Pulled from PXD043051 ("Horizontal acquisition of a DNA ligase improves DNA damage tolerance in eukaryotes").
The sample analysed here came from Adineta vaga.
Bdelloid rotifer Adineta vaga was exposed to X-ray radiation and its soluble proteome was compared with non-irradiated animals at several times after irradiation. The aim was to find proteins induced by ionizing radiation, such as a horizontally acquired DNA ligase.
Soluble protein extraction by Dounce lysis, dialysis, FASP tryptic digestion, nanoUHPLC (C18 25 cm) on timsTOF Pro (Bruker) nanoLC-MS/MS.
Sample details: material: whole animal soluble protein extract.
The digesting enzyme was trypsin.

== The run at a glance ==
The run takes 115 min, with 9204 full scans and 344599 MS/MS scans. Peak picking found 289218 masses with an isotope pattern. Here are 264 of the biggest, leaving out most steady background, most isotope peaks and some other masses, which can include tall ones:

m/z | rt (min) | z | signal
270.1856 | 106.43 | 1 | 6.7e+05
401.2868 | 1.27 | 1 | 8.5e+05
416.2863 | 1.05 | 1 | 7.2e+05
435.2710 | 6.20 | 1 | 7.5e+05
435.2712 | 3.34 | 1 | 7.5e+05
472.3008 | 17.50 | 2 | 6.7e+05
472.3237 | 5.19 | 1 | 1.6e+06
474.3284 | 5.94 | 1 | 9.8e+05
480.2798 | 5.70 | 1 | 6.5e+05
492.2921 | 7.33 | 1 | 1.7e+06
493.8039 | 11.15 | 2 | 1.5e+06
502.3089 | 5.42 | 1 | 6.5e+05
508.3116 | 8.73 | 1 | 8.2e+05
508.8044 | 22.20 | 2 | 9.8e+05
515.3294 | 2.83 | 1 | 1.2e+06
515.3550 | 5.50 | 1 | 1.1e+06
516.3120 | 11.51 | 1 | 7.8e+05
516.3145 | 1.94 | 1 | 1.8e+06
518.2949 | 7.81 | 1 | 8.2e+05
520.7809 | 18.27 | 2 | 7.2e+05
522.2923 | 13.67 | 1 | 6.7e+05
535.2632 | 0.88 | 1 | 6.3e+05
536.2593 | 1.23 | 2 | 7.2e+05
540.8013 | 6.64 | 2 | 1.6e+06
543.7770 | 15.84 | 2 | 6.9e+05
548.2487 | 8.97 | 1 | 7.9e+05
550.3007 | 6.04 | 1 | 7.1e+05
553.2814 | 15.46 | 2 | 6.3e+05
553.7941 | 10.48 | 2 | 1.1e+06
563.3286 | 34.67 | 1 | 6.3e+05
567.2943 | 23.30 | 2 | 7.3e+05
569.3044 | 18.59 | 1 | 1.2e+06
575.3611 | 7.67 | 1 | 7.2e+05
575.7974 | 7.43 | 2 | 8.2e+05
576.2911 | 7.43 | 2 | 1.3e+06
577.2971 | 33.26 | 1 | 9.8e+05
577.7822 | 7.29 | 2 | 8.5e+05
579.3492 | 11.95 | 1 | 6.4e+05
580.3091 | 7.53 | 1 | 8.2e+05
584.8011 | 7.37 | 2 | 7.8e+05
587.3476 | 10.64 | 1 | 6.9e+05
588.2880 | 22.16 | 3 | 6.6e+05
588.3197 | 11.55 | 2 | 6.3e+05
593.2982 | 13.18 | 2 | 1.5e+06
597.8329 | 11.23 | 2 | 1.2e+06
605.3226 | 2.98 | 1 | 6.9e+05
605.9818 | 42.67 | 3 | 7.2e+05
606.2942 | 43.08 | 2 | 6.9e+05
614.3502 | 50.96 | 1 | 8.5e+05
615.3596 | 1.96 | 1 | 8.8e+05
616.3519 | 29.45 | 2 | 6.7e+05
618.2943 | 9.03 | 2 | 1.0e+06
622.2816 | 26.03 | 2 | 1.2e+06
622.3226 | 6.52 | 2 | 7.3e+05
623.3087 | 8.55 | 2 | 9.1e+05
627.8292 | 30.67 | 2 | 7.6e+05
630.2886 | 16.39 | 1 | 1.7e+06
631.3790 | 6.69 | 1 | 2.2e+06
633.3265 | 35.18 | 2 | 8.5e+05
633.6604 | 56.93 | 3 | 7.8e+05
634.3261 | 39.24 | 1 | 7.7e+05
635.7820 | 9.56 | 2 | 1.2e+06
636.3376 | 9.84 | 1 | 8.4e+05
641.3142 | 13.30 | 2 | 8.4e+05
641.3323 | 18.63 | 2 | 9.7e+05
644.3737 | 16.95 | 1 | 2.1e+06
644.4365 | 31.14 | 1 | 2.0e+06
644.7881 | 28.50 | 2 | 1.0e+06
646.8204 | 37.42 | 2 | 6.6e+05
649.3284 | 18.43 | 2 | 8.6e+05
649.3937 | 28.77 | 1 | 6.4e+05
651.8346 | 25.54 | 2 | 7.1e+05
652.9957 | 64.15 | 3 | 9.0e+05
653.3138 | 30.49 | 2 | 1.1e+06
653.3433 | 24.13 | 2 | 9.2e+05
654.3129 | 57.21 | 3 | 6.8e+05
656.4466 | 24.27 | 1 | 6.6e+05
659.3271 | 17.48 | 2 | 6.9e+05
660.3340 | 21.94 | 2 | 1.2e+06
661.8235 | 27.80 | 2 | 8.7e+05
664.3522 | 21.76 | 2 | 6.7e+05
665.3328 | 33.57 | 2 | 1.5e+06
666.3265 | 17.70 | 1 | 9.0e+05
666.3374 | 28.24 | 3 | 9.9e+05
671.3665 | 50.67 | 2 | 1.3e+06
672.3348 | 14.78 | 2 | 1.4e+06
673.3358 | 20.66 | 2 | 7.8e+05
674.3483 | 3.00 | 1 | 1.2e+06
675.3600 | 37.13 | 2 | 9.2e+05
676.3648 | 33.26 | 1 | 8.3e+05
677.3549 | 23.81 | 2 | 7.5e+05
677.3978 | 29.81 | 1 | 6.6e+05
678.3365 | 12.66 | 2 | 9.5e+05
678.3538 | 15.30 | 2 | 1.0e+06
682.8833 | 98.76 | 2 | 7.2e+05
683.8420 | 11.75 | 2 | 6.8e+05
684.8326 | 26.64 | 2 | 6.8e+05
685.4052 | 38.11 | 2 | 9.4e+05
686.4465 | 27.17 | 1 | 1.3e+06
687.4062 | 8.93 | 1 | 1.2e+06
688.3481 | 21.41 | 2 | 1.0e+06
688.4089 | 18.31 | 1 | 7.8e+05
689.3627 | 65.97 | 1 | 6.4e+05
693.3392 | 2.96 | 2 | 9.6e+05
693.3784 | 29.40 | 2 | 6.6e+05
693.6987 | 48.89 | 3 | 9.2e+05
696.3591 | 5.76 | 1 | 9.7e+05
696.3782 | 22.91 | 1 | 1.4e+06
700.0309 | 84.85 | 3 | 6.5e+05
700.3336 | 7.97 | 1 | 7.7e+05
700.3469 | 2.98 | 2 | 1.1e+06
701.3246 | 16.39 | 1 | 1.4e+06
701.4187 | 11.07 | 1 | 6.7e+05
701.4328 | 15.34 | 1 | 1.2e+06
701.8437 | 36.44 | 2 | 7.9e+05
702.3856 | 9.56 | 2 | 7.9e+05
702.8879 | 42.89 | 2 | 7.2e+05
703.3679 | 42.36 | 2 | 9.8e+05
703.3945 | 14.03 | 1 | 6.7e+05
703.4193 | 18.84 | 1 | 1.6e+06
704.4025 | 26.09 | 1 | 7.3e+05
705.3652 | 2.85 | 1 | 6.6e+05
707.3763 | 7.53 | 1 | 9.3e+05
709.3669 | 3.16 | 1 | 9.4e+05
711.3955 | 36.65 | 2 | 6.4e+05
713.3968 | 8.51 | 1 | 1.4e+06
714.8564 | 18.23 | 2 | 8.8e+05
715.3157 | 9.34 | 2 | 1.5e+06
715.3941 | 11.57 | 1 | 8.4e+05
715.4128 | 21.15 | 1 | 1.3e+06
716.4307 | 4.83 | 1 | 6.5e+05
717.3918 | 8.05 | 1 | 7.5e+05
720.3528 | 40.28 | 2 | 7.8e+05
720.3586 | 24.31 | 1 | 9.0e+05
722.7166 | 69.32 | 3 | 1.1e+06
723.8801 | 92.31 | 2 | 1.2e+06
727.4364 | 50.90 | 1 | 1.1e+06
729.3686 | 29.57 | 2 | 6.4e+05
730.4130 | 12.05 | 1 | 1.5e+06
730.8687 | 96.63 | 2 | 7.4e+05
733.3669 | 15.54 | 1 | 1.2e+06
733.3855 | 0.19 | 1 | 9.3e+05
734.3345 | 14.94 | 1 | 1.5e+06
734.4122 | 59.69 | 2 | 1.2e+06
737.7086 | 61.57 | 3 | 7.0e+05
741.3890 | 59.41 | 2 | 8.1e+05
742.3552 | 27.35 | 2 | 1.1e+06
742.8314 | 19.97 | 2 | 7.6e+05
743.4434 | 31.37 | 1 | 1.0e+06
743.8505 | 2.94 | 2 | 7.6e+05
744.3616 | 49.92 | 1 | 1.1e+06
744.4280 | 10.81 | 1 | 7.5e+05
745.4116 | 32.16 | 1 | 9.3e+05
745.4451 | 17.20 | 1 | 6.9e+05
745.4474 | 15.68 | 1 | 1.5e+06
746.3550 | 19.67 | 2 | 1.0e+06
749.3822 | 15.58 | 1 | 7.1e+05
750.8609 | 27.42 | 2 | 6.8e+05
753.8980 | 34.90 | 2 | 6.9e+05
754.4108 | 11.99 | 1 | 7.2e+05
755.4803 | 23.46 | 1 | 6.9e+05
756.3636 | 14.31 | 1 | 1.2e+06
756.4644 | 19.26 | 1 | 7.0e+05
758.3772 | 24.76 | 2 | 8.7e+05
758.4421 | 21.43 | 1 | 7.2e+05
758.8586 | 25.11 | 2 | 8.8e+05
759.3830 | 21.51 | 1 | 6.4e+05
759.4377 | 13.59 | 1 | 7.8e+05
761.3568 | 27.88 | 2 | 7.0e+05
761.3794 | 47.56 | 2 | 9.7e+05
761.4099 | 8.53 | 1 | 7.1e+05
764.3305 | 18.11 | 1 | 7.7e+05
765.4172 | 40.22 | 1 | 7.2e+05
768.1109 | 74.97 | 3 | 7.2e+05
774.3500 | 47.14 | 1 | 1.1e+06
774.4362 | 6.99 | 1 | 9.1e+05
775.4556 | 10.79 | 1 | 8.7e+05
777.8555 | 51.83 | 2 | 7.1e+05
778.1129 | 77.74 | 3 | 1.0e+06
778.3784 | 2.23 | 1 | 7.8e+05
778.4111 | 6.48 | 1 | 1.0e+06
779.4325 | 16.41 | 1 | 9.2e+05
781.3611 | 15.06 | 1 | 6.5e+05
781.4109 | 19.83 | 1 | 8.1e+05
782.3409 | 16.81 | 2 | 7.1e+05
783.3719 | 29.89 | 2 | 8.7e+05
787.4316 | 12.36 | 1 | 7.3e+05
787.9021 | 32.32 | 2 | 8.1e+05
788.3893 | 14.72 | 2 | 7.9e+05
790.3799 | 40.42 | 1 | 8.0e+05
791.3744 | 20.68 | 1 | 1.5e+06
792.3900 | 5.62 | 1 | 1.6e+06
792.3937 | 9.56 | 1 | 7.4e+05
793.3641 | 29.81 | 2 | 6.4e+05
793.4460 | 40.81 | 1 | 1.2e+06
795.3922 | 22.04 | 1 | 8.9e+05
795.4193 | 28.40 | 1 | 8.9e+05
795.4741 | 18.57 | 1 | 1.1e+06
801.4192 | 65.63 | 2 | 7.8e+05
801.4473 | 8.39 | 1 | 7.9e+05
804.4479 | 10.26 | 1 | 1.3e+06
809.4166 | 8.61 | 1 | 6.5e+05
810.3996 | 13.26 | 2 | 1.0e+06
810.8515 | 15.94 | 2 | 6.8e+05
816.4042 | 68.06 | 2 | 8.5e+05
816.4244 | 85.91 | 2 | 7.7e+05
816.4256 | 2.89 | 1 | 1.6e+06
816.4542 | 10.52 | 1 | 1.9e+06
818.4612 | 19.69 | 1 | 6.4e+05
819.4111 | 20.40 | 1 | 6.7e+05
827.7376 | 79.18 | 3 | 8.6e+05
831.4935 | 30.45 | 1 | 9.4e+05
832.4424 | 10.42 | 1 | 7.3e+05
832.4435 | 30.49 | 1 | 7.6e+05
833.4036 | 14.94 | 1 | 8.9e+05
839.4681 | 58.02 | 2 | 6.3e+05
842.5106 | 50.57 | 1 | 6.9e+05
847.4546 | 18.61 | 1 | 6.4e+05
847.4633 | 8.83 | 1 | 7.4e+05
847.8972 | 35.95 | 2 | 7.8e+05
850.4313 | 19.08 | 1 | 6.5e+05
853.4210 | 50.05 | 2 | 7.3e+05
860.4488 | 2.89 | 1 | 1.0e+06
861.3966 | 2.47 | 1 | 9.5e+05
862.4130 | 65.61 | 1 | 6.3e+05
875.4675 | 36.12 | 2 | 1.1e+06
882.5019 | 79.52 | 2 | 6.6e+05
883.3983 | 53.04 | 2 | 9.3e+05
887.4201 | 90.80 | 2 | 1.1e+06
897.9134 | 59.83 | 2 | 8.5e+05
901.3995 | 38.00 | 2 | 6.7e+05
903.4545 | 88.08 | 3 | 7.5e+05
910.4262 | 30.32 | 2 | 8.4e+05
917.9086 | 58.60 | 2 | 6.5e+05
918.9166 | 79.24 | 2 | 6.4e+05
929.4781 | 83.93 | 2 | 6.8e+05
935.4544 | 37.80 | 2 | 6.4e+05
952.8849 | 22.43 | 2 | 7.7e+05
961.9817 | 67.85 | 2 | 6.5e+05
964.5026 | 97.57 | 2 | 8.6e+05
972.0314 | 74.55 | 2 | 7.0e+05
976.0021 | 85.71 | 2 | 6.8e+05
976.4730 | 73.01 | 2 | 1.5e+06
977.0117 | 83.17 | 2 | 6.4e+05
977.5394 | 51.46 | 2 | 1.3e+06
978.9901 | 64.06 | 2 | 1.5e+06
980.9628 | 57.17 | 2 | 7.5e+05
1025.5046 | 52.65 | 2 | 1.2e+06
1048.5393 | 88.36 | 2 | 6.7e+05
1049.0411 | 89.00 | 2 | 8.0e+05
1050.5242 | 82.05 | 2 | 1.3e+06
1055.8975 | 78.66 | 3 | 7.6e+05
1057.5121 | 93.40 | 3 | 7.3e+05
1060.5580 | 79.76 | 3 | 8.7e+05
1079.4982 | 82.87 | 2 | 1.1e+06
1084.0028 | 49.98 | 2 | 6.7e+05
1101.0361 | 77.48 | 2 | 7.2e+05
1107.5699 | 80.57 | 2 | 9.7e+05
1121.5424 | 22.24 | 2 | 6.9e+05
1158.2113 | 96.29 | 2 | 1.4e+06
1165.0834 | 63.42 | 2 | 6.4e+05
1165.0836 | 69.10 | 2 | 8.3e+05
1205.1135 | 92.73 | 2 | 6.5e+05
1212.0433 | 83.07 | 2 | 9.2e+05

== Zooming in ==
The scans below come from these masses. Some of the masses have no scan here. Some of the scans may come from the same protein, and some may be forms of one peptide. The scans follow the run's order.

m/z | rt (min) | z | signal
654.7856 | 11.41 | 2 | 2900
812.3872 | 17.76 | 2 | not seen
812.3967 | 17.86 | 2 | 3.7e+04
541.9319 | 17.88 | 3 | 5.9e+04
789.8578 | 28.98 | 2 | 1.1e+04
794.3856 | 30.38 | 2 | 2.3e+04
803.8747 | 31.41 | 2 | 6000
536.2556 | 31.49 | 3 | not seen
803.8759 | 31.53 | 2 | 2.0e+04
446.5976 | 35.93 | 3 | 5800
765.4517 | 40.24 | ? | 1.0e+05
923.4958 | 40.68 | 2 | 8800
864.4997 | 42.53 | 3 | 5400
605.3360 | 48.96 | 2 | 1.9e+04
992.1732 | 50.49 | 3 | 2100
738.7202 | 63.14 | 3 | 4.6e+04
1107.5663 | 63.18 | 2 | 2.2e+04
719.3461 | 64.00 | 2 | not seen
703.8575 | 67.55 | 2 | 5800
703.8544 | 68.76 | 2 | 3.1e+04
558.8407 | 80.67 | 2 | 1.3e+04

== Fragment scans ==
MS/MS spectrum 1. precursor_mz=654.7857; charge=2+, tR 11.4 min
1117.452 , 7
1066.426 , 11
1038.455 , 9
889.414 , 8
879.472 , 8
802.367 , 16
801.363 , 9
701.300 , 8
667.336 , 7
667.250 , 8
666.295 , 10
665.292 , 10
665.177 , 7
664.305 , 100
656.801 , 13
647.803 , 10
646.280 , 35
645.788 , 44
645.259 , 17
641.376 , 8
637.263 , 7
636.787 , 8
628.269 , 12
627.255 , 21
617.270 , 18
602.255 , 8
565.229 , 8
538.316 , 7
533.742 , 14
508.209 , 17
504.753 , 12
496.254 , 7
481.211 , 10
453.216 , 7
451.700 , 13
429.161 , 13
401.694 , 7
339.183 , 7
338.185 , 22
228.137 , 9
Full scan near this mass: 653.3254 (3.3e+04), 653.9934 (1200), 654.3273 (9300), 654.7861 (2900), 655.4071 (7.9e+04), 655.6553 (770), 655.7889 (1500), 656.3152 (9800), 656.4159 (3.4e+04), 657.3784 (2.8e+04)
Proposed sequence: ENYTHPNDYR (90%)
Peaks accounted for:
338.185	y2
453.216	y3
508.209	b4
617.270	a5
627.255	b5-H2O
645.259	b5
645.788	parent-H2O²⁺
646.280	parent-NH3²⁺
664.305	y5
801.363	y6

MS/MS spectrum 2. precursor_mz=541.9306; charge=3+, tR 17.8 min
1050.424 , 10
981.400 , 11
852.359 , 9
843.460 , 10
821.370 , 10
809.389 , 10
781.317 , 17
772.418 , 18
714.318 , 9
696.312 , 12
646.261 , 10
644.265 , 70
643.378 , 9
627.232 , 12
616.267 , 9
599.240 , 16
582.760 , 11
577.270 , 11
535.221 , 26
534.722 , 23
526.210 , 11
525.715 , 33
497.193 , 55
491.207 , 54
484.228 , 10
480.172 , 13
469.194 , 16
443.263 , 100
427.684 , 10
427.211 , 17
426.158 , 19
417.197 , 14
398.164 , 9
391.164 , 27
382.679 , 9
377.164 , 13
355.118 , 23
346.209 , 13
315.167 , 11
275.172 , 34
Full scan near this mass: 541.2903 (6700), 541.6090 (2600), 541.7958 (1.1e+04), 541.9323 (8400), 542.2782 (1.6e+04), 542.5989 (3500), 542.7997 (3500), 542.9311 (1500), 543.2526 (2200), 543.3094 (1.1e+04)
Proposed sequence: C[Carbamidomethyl]GHAAFHAESIPAAGK (99%)
Peaks accounted for:
275.172	y3
346.209	y4
355.118	b3
391.164	b7²⁺
398.164	a4
426.158	b4
427.211	internal HAAF
443.263	y5
491.207	b9²⁺
497.193	b5
525.715	b10-H2O²⁺
534.722	b10²⁺
535.221	b10²⁺ isotope
616.267	a6
643.378	y7
644.265	b6
772.418	y8
781.317	b7
843.460	y9
852.359	b8
981.400	b9
1050.424	b10-H2O

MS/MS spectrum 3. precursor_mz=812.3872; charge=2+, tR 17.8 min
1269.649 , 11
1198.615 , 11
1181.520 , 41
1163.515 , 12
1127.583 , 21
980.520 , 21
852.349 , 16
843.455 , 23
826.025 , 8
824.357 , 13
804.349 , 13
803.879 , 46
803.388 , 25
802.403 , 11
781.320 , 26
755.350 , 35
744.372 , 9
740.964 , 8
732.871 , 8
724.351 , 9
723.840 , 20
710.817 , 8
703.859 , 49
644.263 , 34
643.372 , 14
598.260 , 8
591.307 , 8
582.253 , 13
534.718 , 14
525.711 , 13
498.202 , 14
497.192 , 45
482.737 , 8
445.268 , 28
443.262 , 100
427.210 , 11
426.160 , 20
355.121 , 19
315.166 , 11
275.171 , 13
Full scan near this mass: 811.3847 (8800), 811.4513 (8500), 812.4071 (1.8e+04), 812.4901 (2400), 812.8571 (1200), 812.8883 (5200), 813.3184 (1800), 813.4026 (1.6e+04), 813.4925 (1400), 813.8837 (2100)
The same neutral mass as scan 2, at another charge and at about the same time. Recurring here: that scan's b6, b7, b8, b10²⁺, y3, y5, y7 and y9.
Proposed sequence: C[Carbamidomethyl]GHAAFHAESIPAAGK (99%)
Peaks accounted for:
275.171	y3
355.121	b3
426.160	b4
427.210	internal HAAF
443.262	y5
497.192	b5
525.711	b10-H2O²⁺
534.718	b10²⁺
582.253	b11-H2O²⁺
591.307	y12-NH3²⁺
643.372	y7
644.263	b6
703.859	y14²⁺
710.817	b14²⁺
781.320	b7
803.388	parent-H2O²⁺
803.879	parent-NH3²⁺
824.357	a8
843.455	y9
852.349	b8
980.520	y10
1127.583	y11
1163.515	b11-H2O
1181.520	b11
1198.615	y12
1269.649	y13

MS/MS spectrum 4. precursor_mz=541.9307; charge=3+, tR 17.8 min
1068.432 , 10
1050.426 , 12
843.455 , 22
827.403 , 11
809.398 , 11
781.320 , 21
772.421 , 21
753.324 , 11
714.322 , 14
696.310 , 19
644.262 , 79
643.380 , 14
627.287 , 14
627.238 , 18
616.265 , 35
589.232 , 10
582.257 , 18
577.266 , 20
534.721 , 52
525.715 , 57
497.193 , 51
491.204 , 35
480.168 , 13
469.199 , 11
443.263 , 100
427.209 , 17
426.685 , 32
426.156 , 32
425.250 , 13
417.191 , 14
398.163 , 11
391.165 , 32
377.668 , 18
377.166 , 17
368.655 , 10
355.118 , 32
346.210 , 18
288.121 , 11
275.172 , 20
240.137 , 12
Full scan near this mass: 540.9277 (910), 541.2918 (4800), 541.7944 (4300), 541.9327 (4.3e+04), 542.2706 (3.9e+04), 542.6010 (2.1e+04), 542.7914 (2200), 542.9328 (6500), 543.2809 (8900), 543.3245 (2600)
The same precursor as scan 2 and at about the same time. Shared peaks include that scan's b9²⁺, b10²⁺, y3, y4, y5, y7, y8 and y9.
Proposed sequence: C[Carbamidomethyl]GHAAFHAESIPAAGK (99%)
Peaks accounted for:
240.137	internal PAA
275.172	y3
288.121	internal AES
346.210	y4
355.118	b3
391.165	b7²⁺
398.163	a4
426.156	b4
426.685	b8²⁺
427.209	internal HAAF
443.263	y5
469.199	a5
491.204	b9²⁺
497.193	b5
525.715	b10-H2O²⁺
534.721	b10²⁺
582.257	b11-H2O²⁺
616.265	a6
643.380	y7
644.262	b6
753.324	a7
772.421	y8
781.320	b7
843.455	y9
1050.426	b10-H2O
1068.432	b10

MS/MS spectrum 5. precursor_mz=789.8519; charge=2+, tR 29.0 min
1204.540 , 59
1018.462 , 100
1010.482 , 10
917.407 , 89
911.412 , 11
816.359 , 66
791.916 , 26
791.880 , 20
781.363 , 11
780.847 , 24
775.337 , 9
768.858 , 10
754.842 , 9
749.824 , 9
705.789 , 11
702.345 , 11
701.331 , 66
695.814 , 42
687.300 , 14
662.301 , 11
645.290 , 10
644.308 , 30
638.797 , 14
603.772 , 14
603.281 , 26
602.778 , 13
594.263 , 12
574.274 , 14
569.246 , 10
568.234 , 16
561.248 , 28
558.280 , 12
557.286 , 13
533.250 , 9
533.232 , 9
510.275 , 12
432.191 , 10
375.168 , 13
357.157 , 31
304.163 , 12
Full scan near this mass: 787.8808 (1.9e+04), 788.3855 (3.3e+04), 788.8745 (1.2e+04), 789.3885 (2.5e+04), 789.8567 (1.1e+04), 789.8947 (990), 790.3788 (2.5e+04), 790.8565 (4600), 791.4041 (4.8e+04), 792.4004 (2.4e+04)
Proposed sequence: none found

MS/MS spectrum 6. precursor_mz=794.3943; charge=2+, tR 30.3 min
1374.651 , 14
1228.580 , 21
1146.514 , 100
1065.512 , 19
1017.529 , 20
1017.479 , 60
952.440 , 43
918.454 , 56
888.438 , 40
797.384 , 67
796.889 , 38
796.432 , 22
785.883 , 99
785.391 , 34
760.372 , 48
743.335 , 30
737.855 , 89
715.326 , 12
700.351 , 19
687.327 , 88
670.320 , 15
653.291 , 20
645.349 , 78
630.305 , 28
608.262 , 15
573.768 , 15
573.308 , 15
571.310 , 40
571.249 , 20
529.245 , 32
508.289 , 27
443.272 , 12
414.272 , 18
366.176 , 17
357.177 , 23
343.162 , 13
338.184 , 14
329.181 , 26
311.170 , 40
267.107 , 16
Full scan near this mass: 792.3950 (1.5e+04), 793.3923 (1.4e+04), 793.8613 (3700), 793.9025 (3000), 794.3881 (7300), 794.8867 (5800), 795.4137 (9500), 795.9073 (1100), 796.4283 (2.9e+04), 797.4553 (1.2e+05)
Proposed sequence: ITNIEEQDHGLYR (99%)
Peaks accounted for:
311.170	b3-H2O
329.181	b3
338.184	y2
357.177	internal NIE
508.289	y4
571.310	b5
573.768	y9²⁺
630.305	y10²⁺
645.349	y5
687.327	y11²⁺
700.351	b6
737.855	y12²⁺
760.372	y6
785.391	parent-H2O²⁺
785.883	parent-NH3²⁺
888.438	y7
1017.479	y8
1146.514	y9

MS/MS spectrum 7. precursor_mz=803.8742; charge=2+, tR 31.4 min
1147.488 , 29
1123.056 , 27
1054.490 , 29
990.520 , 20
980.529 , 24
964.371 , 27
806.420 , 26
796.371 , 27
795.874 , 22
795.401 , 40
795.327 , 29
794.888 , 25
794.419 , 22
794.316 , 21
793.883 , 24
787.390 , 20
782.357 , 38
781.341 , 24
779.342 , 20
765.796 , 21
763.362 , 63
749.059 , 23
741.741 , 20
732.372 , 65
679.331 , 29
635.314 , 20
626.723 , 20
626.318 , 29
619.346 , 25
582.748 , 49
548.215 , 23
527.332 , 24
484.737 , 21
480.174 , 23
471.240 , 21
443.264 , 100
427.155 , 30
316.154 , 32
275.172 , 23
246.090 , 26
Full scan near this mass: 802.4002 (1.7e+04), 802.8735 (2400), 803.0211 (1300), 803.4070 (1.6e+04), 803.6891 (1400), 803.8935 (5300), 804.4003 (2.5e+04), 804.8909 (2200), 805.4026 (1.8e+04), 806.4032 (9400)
Proposed sequence: no confident match

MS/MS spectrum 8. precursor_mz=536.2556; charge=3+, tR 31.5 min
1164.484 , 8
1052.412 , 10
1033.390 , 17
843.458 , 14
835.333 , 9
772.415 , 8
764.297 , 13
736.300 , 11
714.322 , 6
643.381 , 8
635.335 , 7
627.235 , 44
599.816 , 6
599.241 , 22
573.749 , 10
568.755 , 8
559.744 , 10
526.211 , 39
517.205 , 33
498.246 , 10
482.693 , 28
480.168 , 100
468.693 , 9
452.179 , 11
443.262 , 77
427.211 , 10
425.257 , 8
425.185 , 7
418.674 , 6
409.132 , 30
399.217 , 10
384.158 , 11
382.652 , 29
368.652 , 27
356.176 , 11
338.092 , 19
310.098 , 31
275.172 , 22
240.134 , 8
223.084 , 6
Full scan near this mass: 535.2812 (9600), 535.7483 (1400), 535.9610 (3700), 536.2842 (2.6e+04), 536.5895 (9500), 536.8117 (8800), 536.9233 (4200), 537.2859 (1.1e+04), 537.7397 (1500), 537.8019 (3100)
Compared with scan 3, this peptide measures about 17.01 Da lighter. Recurring here: scan 3's y3, y5, y7 and y9. Moved by the same mass, divided by the ion's charge: scan 3's b5 to 480.168, b6 to 627.235, b7 to 764.297, b8 to 835.333, b10²⁺ to 526.211.
Proposed sequence: C[Pyro-carbamidomethyl]GHAAFHAESIPAAGK (70%)
Peaks accounted for:
240.134	internal PAA
275.172	y3
310.098	a3
338.092	b3
382.652	b7²⁺
409.132	b4
427.211	internal HAAF
443.262	y5
480.168	b5
482.693	b9²⁺
517.205	b10-H2O²⁺
526.211	b10²⁺
573.749	b11-H2O²⁺
599.241	a6
599.816	y12²⁺
627.235	b6
635.335	y13²⁺
643.381	y7
736.300	a7
764.297	b7
772.415	y8
835.333	b8
843.458	y9
1033.390	b10-H2O
1164.484	b11

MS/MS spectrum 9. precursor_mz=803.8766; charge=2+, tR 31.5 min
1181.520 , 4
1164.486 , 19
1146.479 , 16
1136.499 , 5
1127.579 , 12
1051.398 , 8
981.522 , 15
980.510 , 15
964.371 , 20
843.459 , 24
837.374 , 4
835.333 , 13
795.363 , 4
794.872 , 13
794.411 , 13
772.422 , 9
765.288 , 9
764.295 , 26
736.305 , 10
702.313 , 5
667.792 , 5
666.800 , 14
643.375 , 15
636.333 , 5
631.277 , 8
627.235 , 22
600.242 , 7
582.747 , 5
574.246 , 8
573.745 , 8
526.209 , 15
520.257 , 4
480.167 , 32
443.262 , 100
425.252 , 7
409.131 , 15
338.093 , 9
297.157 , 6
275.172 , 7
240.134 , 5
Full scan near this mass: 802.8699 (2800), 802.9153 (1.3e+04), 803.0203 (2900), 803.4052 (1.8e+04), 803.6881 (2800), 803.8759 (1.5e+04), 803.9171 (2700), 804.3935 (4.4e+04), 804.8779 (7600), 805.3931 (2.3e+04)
Relative to scan 3, the neutral mass is about 17.02 Da lighter. Shared peaks include that scan's y3, y5, y7, y9, y10 and y11. Moved by the same mass: scan 3's b3 to 338.093, b4 to 409.131, b5 to 480.167, b6 to 627.235, b7 to 764.295.
Proposed sequence: C[Pyro-carbamidomethyl]GHAAFHAESIPAAGK (70%)
Peaks accounted for:
240.134	internal PAA
275.172	y3
297.157	internal PAAG
338.093	b3
409.131	b4
443.262	y5
480.167	b5
526.209	b10²⁺
573.745	b11-H2O²⁺
574.246	b11-H2O²⁺ isotope
582.747	b11²⁺
627.235	b6
631.277	b12²⁺
643.375	y7
666.800	b13²⁺
702.313	b14²⁺
736.305	a7
764.295	b7
772.422	y8
794.872	parent-H2O²⁺
795.363	parent-NH3²⁺
835.333	b8
843.459	y9
964.371	b9
980.510	y10
981.522	y10 isotope
1051.398	b10
1127.579	y11
1136.499	a11
1146.479	b11-H2O
1164.486	b11

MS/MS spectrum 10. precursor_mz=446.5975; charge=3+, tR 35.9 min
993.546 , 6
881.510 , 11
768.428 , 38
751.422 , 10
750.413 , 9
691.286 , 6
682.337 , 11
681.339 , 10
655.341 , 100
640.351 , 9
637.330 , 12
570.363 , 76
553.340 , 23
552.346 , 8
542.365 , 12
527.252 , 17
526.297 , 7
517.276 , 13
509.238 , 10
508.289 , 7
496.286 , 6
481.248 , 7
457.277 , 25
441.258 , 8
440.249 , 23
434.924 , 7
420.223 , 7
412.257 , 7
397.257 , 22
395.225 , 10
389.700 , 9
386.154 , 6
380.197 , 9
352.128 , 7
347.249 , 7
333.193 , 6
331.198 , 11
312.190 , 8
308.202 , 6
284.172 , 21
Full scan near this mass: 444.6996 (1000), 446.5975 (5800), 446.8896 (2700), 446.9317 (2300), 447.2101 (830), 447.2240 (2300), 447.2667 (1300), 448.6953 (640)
Proposed sequence: KSLQILEELHK (99%)
Peaks accounted for:
284.172	y2
312.190	b3-NH3
397.257	y3
440.249	b4-NH3
441.258	y7²⁺
457.277	b4
496.286	y8-H2O²⁺
508.289	y4-H2O
509.238	internal EELH
526.297	y4
542.365	a5
552.346	b5-H2O
553.340	b5-NH3
570.363	b5
637.330	y5-H2O
655.341	y5
750.413	y6-H2O
768.428	y6
881.510	y7

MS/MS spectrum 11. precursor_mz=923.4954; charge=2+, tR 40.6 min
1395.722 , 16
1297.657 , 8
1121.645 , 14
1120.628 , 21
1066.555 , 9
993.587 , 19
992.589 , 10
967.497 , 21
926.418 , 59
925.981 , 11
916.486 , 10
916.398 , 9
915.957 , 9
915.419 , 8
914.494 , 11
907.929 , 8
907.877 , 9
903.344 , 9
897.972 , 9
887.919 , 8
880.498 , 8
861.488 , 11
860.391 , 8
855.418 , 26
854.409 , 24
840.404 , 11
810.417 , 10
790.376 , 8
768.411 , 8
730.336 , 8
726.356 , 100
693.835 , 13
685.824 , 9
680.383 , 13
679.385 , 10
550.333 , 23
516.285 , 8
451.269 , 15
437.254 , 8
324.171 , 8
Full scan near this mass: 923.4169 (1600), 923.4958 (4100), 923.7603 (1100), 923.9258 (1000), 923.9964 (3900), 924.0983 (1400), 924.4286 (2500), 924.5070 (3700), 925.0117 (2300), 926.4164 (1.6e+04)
Proposed sequence: LISHVETVLQPNPNER (99%)
Peaks accounted for:
437.254	internal ISHV
451.269	b4
550.333	b5
679.385	b6
726.356	y6
810.417	y14²⁺
854.409	y7
855.418	y7 isotope
861.488	b8-H2O
914.494	parent-H2O²⁺
967.497	y8
992.589	b9
1066.555	y9
1120.628	b10
1395.722	y12

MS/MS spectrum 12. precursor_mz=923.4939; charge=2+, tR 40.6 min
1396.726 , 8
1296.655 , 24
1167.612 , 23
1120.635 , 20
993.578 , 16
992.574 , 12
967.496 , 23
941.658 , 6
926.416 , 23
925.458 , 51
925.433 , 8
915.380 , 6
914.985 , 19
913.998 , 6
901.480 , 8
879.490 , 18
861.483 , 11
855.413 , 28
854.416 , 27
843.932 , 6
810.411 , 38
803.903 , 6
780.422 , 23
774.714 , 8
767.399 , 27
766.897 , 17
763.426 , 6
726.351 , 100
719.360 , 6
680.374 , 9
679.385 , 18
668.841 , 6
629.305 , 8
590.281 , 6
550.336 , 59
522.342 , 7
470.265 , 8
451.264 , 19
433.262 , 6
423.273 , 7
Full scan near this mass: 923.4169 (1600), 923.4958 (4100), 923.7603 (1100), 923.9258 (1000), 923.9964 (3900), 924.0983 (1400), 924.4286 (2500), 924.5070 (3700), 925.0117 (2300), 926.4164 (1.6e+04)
The same precursor as scan 11 and at about the same time. Shared peaks include that scan's b5, b6, b9, b10, y6, y7, y8 and y14²⁺.
Proposed sequence: LISHVETVLQPNPNER (99%)
Peaks accounted for:
423.273	a4
433.262	b4-H2O
451.264	b4
522.342	a5
550.336	b5
629.305	y5
679.385	b6
726.351	y6
766.897	y13²⁺
767.399	y13²⁺ isotope
780.422	b7
810.411	y14²⁺
854.416	y7
855.413	y7 isotope
861.483	b8-H2O
879.490	b8
914.985	parent-NH3²⁺
967.496	y8
992.574	b9
1120.635	b10
1167.612	y10
1296.655	y11

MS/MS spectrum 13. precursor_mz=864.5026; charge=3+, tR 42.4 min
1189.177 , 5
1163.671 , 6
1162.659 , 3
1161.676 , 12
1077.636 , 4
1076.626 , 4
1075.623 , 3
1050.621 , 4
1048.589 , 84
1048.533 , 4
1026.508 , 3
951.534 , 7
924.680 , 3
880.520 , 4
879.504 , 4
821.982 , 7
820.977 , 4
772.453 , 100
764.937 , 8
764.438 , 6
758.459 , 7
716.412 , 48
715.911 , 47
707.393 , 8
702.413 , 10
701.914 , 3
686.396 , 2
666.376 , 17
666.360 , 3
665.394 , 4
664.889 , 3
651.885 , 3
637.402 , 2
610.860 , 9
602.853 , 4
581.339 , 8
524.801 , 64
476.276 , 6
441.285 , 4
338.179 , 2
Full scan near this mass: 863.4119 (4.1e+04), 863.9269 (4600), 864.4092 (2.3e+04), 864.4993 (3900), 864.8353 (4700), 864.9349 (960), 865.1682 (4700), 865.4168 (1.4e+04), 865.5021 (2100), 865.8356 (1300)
Proposed sequence: no confident match

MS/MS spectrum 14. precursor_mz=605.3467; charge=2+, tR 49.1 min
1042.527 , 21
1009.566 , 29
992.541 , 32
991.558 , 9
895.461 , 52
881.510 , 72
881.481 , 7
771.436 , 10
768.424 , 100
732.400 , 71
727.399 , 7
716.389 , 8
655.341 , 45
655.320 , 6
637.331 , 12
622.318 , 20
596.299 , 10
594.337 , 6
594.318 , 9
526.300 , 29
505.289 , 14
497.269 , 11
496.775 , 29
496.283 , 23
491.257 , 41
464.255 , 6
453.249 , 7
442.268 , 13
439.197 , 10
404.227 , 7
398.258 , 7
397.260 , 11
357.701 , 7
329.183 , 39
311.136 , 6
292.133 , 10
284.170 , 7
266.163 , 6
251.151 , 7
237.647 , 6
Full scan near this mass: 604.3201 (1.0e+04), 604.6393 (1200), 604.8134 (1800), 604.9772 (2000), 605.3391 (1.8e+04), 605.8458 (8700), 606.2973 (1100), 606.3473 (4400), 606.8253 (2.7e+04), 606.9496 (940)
Relative to scan 10, the neutral mass is about 128.09 Da lighter. Recurring here: scan 10's y2, y3, y4, y5, y6 and y7. Shifted by that mass: that scan's b4 to 329.183 (b3 here), b5 to 442.268 (b4 here).
Proposed sequence: SLQILEELHK (99%)
Peaks accounted for:
251.151	internal LH
266.163	y2-H2O
284.170	y2
329.183	b3
397.260	y3
442.268	b4
496.283	y8-H2O²⁺
496.775	y8-NH3²⁺
505.289	y8²⁺
526.300	y4
637.331	y5-H2O
655.341	y5
768.424	y6
881.510	y7
991.558	y8-H2O
992.541	y8-NH3
1009.566	y8

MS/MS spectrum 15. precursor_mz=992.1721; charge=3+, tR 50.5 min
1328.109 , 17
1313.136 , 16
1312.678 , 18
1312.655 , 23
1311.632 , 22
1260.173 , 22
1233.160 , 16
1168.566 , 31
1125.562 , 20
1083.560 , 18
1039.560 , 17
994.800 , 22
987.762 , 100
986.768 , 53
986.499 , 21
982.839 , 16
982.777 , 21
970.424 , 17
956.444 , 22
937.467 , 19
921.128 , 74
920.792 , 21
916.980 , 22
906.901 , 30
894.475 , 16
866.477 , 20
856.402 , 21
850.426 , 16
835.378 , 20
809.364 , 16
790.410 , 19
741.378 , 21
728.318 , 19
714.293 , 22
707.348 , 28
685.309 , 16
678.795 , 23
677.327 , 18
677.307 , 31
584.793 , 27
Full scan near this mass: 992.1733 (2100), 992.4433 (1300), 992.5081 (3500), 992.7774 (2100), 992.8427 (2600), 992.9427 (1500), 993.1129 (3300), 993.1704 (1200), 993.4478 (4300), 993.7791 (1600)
Proposed sequence: none found

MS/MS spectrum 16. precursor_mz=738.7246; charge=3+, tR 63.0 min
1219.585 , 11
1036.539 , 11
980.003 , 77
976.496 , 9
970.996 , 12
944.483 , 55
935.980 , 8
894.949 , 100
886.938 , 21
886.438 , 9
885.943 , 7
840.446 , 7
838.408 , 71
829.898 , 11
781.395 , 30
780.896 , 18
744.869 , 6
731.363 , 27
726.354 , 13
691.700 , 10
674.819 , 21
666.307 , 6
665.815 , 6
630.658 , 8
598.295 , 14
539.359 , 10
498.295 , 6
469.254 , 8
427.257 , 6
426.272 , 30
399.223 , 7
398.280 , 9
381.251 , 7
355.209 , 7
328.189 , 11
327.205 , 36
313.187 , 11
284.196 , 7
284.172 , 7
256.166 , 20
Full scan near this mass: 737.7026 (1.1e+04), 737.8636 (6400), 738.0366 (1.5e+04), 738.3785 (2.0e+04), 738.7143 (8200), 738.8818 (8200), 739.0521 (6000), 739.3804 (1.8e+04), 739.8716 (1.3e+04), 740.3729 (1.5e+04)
Proposed sequence: AAIAVLDVIENEHLQENAHK (99%)
Peaks accounted for:
256.166	b3
284.172	y2
284.196	internal IAV
327.205	b4
328.189	internal VLD
355.209	y3
399.223	internal AVLD
426.272	b5
427.257	internal VLDV
469.254	y4
539.359	b6
598.295	y5
665.815	y11-H2O²⁺
666.307	y11-NH3²⁺
674.819	y11²⁺
726.354	y6
731.363	y12²⁺
780.896	y13²⁺
781.395	y13²⁺ isotope
829.898	y14-NH3²⁺
838.408	y14²⁺
885.943	y15-H2O²⁺
886.438	y15-NH3²⁺
894.949	y15²⁺
935.980	y16-NH3²⁺
944.483	y16²⁺
970.996	y17-H2O²⁺
976.496	y8
980.003	y17²⁺
1036.539	y18²⁺
1219.585	y10

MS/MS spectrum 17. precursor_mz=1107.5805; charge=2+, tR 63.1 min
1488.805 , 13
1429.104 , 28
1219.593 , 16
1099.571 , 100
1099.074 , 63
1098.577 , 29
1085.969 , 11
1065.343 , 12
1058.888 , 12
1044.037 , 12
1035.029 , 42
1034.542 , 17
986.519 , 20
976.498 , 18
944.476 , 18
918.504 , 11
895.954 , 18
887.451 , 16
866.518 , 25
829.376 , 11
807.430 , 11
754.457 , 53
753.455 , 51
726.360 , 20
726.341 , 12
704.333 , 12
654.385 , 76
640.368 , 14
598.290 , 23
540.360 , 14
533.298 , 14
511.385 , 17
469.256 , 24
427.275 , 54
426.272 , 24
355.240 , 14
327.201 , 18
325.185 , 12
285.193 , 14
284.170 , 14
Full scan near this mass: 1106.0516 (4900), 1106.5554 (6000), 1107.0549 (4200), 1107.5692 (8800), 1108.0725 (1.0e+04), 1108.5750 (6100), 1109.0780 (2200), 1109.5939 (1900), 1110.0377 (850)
Same neutral mass as scan 16, at another charge and at about the same time. Shared peaks include scan 16's b5, y2, y4, y5, y6, y8, y10 and y16²⁺.
Proposed sequence: AAIAVLDVIENEHLQENAHK (99%)
Peaks accounted for:
284.170	y2
327.201	b4
426.272	b5
469.256	y4
598.290	y5
654.385	b7
726.360	y6
753.455	b8
866.518	b9
944.476	y16²⁺
976.498	y8
1034.542	b19²⁺
1098.577	parent-H2O²⁺
1099.074	parent-NH3²⁺
1099.571	parent-NH3²⁺ isotope
1219.593	y10
1488.805	b14

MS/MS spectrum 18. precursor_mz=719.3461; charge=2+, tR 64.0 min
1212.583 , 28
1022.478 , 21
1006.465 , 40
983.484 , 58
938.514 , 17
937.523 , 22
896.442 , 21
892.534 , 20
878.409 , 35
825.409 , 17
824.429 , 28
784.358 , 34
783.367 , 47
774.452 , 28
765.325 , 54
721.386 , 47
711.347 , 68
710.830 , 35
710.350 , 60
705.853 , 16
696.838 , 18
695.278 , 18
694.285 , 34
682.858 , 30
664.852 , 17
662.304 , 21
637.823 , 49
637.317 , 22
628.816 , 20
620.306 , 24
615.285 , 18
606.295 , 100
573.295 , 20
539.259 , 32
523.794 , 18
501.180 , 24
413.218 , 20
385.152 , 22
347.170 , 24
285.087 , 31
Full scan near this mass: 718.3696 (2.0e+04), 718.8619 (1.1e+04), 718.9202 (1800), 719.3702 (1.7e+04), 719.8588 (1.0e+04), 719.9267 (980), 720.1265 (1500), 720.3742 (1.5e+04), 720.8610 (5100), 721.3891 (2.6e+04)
Proposed sequence: FGVGAGALGMDTGER (80%)
Peaks accounted for:
539.259	y11²⁺
710.350	parent-H2O²⁺
710.830	parent-NH3²⁺
765.325	y7
878.409	y8
1006.465	y10

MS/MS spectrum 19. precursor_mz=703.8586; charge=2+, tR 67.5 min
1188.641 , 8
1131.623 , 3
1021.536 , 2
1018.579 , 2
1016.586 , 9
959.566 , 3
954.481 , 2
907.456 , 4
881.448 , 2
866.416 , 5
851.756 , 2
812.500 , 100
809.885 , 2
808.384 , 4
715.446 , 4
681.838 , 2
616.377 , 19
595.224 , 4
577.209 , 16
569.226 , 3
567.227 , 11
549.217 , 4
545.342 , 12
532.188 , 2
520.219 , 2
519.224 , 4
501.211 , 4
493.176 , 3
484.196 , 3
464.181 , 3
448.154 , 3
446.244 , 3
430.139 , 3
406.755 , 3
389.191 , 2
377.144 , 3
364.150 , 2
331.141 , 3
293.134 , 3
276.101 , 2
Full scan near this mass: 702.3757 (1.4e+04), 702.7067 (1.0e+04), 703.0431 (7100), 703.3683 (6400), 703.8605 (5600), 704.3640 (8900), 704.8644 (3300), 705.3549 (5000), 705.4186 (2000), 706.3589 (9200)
Proposed sequence: SMGN[Deamidated]GFPVAGLVTR (99%)
Peaks accounted for:
276.101	b3
377.144	internal GN[Deamidated]GF
406.755	y8²⁺
430.139	b5-H2O
448.154	b5
545.342	y5
567.227	a6
577.209	b6-H2O
595.224	b6
616.377	y6
715.446	y7
812.500	y8
959.566	y9
1016.586	y10
1131.623	y11
1188.641	y12

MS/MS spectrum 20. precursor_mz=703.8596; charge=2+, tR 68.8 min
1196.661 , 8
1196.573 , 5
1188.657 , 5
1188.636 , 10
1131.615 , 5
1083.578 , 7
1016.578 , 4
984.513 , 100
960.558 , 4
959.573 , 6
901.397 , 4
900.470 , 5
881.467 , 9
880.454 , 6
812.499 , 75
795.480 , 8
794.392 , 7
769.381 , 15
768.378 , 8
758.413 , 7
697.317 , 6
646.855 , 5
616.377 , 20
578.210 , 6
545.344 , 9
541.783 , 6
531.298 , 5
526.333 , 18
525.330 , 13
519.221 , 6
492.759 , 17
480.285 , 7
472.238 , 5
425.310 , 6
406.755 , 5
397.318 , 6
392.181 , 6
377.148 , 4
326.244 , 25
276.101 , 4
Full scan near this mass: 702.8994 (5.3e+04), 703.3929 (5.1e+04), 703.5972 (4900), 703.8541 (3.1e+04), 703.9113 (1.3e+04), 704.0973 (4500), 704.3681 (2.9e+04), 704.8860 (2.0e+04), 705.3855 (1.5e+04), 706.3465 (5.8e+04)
Same precursor as scan 19. Shared peaks include scan 19's y5, y6, y8, y8²⁺, y9, y10, y11 and y12.
Proposed sequence: SMGN[Deamidated]GFPVAGLVTR (99%)
Peaks accounted for:
276.101	b3
377.148	internal GN[Deamidated]GF
406.755	y8²⁺
480.285	y9²⁺
545.344	y5
616.377	y6
795.480	y8-NH3
812.499	y8
901.397	b10-H2O
959.573	y9
1016.578	y10
1131.615	y11
1188.636	y12

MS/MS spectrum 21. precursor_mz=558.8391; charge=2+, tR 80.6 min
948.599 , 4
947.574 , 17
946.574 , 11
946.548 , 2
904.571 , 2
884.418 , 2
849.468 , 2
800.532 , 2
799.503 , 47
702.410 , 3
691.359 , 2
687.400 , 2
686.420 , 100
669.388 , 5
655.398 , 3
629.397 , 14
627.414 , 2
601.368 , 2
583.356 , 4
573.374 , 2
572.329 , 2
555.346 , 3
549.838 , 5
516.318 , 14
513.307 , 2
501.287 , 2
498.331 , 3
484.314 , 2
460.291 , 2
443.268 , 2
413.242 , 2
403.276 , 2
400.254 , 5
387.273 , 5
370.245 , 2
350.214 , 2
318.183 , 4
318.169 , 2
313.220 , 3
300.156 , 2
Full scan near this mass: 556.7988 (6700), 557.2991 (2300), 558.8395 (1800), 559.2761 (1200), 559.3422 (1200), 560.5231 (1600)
Proposed sequence: GLFLGIELVR (90%)
Peaks accounted for:
300.156	internal GIE
318.183	b3
370.245	y3-NH3
387.273	y3
400.254	y7²⁺
413.242	internal LGIE
516.318	y4
549.838	parent-H2O²⁺
573.374	a6
583.356	b6-H2O
601.368	b6
629.397	y5
669.388	y6-NH3
686.420	y6
799.503	y7
946.574	y8

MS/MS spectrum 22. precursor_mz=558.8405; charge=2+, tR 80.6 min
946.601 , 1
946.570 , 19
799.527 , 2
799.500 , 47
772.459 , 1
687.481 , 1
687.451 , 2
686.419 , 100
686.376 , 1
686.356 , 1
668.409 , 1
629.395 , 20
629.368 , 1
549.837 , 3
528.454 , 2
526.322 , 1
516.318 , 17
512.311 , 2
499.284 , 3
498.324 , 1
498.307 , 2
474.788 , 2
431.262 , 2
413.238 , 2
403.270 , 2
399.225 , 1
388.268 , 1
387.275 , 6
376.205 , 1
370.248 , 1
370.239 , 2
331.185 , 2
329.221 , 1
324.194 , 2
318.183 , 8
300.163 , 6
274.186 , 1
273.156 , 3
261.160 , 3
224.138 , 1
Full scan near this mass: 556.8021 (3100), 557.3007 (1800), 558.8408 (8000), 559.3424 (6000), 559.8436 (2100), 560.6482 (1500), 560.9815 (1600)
The same precursor as scan 21 and at about the same time. The peaks in common include scan 21's b3, y3, y4, y5, y6, y7 and y8.
Proposed sequence: GLFLGIELVR (99%)
Peaks accounted for:
261.160	internal LF
274.186	y2
318.183	b3
370.248	y3-NH3
387.275	y3
403.270	a4
413.238	internal LGIE
431.262	b4
498.307	y4-H2O
499.284	y4-NH3
516.318	y4
549.837	parent-H2O²⁺
629.395	y5
668.409	y6-H2O
686.419	y6
799.500	y7
946.570	y8

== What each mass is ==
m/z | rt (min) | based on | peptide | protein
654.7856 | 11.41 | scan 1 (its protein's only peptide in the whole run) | ENYTHPNDYR | Uncharacterized protein (A0A813Q3R2) (rests on one peptide)
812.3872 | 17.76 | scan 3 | C[Carbamidomethyl]GHAAFHAESIPAAGK | LIM zinc-binding domain-containing protein (A0A814NHW1)
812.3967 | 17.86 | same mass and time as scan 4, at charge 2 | C[Carbamidomethyl]GHAAFHAESIPAAGK | LIM zinc-binding domain-containing protein (A0A814NHW1)
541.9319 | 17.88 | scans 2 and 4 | C[Carbamidomethyl]GHAAFHAESIPAAGK | LIM zinc-binding domain-containing protein (A0A814NHW1)
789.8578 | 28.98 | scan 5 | unlabelled | -
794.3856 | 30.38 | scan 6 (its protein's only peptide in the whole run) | ITNIEEQDHGLYR | Ig-like domain-containing protein (A0A813UD96) (rests on one peptide)
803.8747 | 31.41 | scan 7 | unlabelled | -
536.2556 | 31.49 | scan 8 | C[Pyro-carbamidomethyl]GHAAFHAESIPAAGK (uncertain) | LIM zinc-binding domain-containing protein (A0A814NHW1), if the peptide is right
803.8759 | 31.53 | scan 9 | C[Pyro-carbamidomethyl]GHAAFHAESIPAAGK (uncertain) | LIM zinc-binding domain-containing protein (A0A814NHW1), if the peptide is right
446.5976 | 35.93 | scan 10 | KSLQILEELHK | Uncharacterized protein (A0A815B0M2)
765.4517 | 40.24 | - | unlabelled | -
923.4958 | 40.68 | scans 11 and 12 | LISHVETVLQPNPNER | Uncharacterized protein (A0A815B0M2)
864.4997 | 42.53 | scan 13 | unlabelled | -
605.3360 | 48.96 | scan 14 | SLQILEELHK | Uncharacterized protein (A0A815B0M2)
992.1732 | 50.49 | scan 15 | unlabelled | -
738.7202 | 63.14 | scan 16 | AAIAVLDVIENEHLQENAHK | Uncharacterized protein (A0A814P0D5)
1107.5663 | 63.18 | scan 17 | AAIAVLDVIENEHLQENAHK | Uncharacterized protein (A0A814P0D5)
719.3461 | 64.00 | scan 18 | FGVGAGALGMDTGER (uncertain) | LIM zinc-binding domain-containing protein (A0A814NHW1), if the peptide is right
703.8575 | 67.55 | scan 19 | SMGN[Deamidated]GFPVAGLVTR | Uncharacterized protein (A0A814P0D5)
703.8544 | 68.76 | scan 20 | SMGN[Deamidated]GFPVAGLVTR | Uncharacterized protein (A0A814P0D5)
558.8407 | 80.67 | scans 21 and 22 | GLFLGIELVR | Uncharacterized protein (A0A814P0D5)

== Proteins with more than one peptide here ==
- Scans 10, 11, 12 and 14: 3 peptides of Uncharacterized protein (EDS130_LOCUS5714, A0A815B0M2, Adineta ricciae). These scans cover residues 53-68 and 239-249 of its 326 residues.
- Scans 16, 17, 19, 20, 21 and 22: 3 peptides of Uncharacterized protein (EDS130_LOCUS17393, A0A814P0D5, Adineta ricciae). These scans cover residues 299-312, 339-358 and 384-393 of its 468 residues.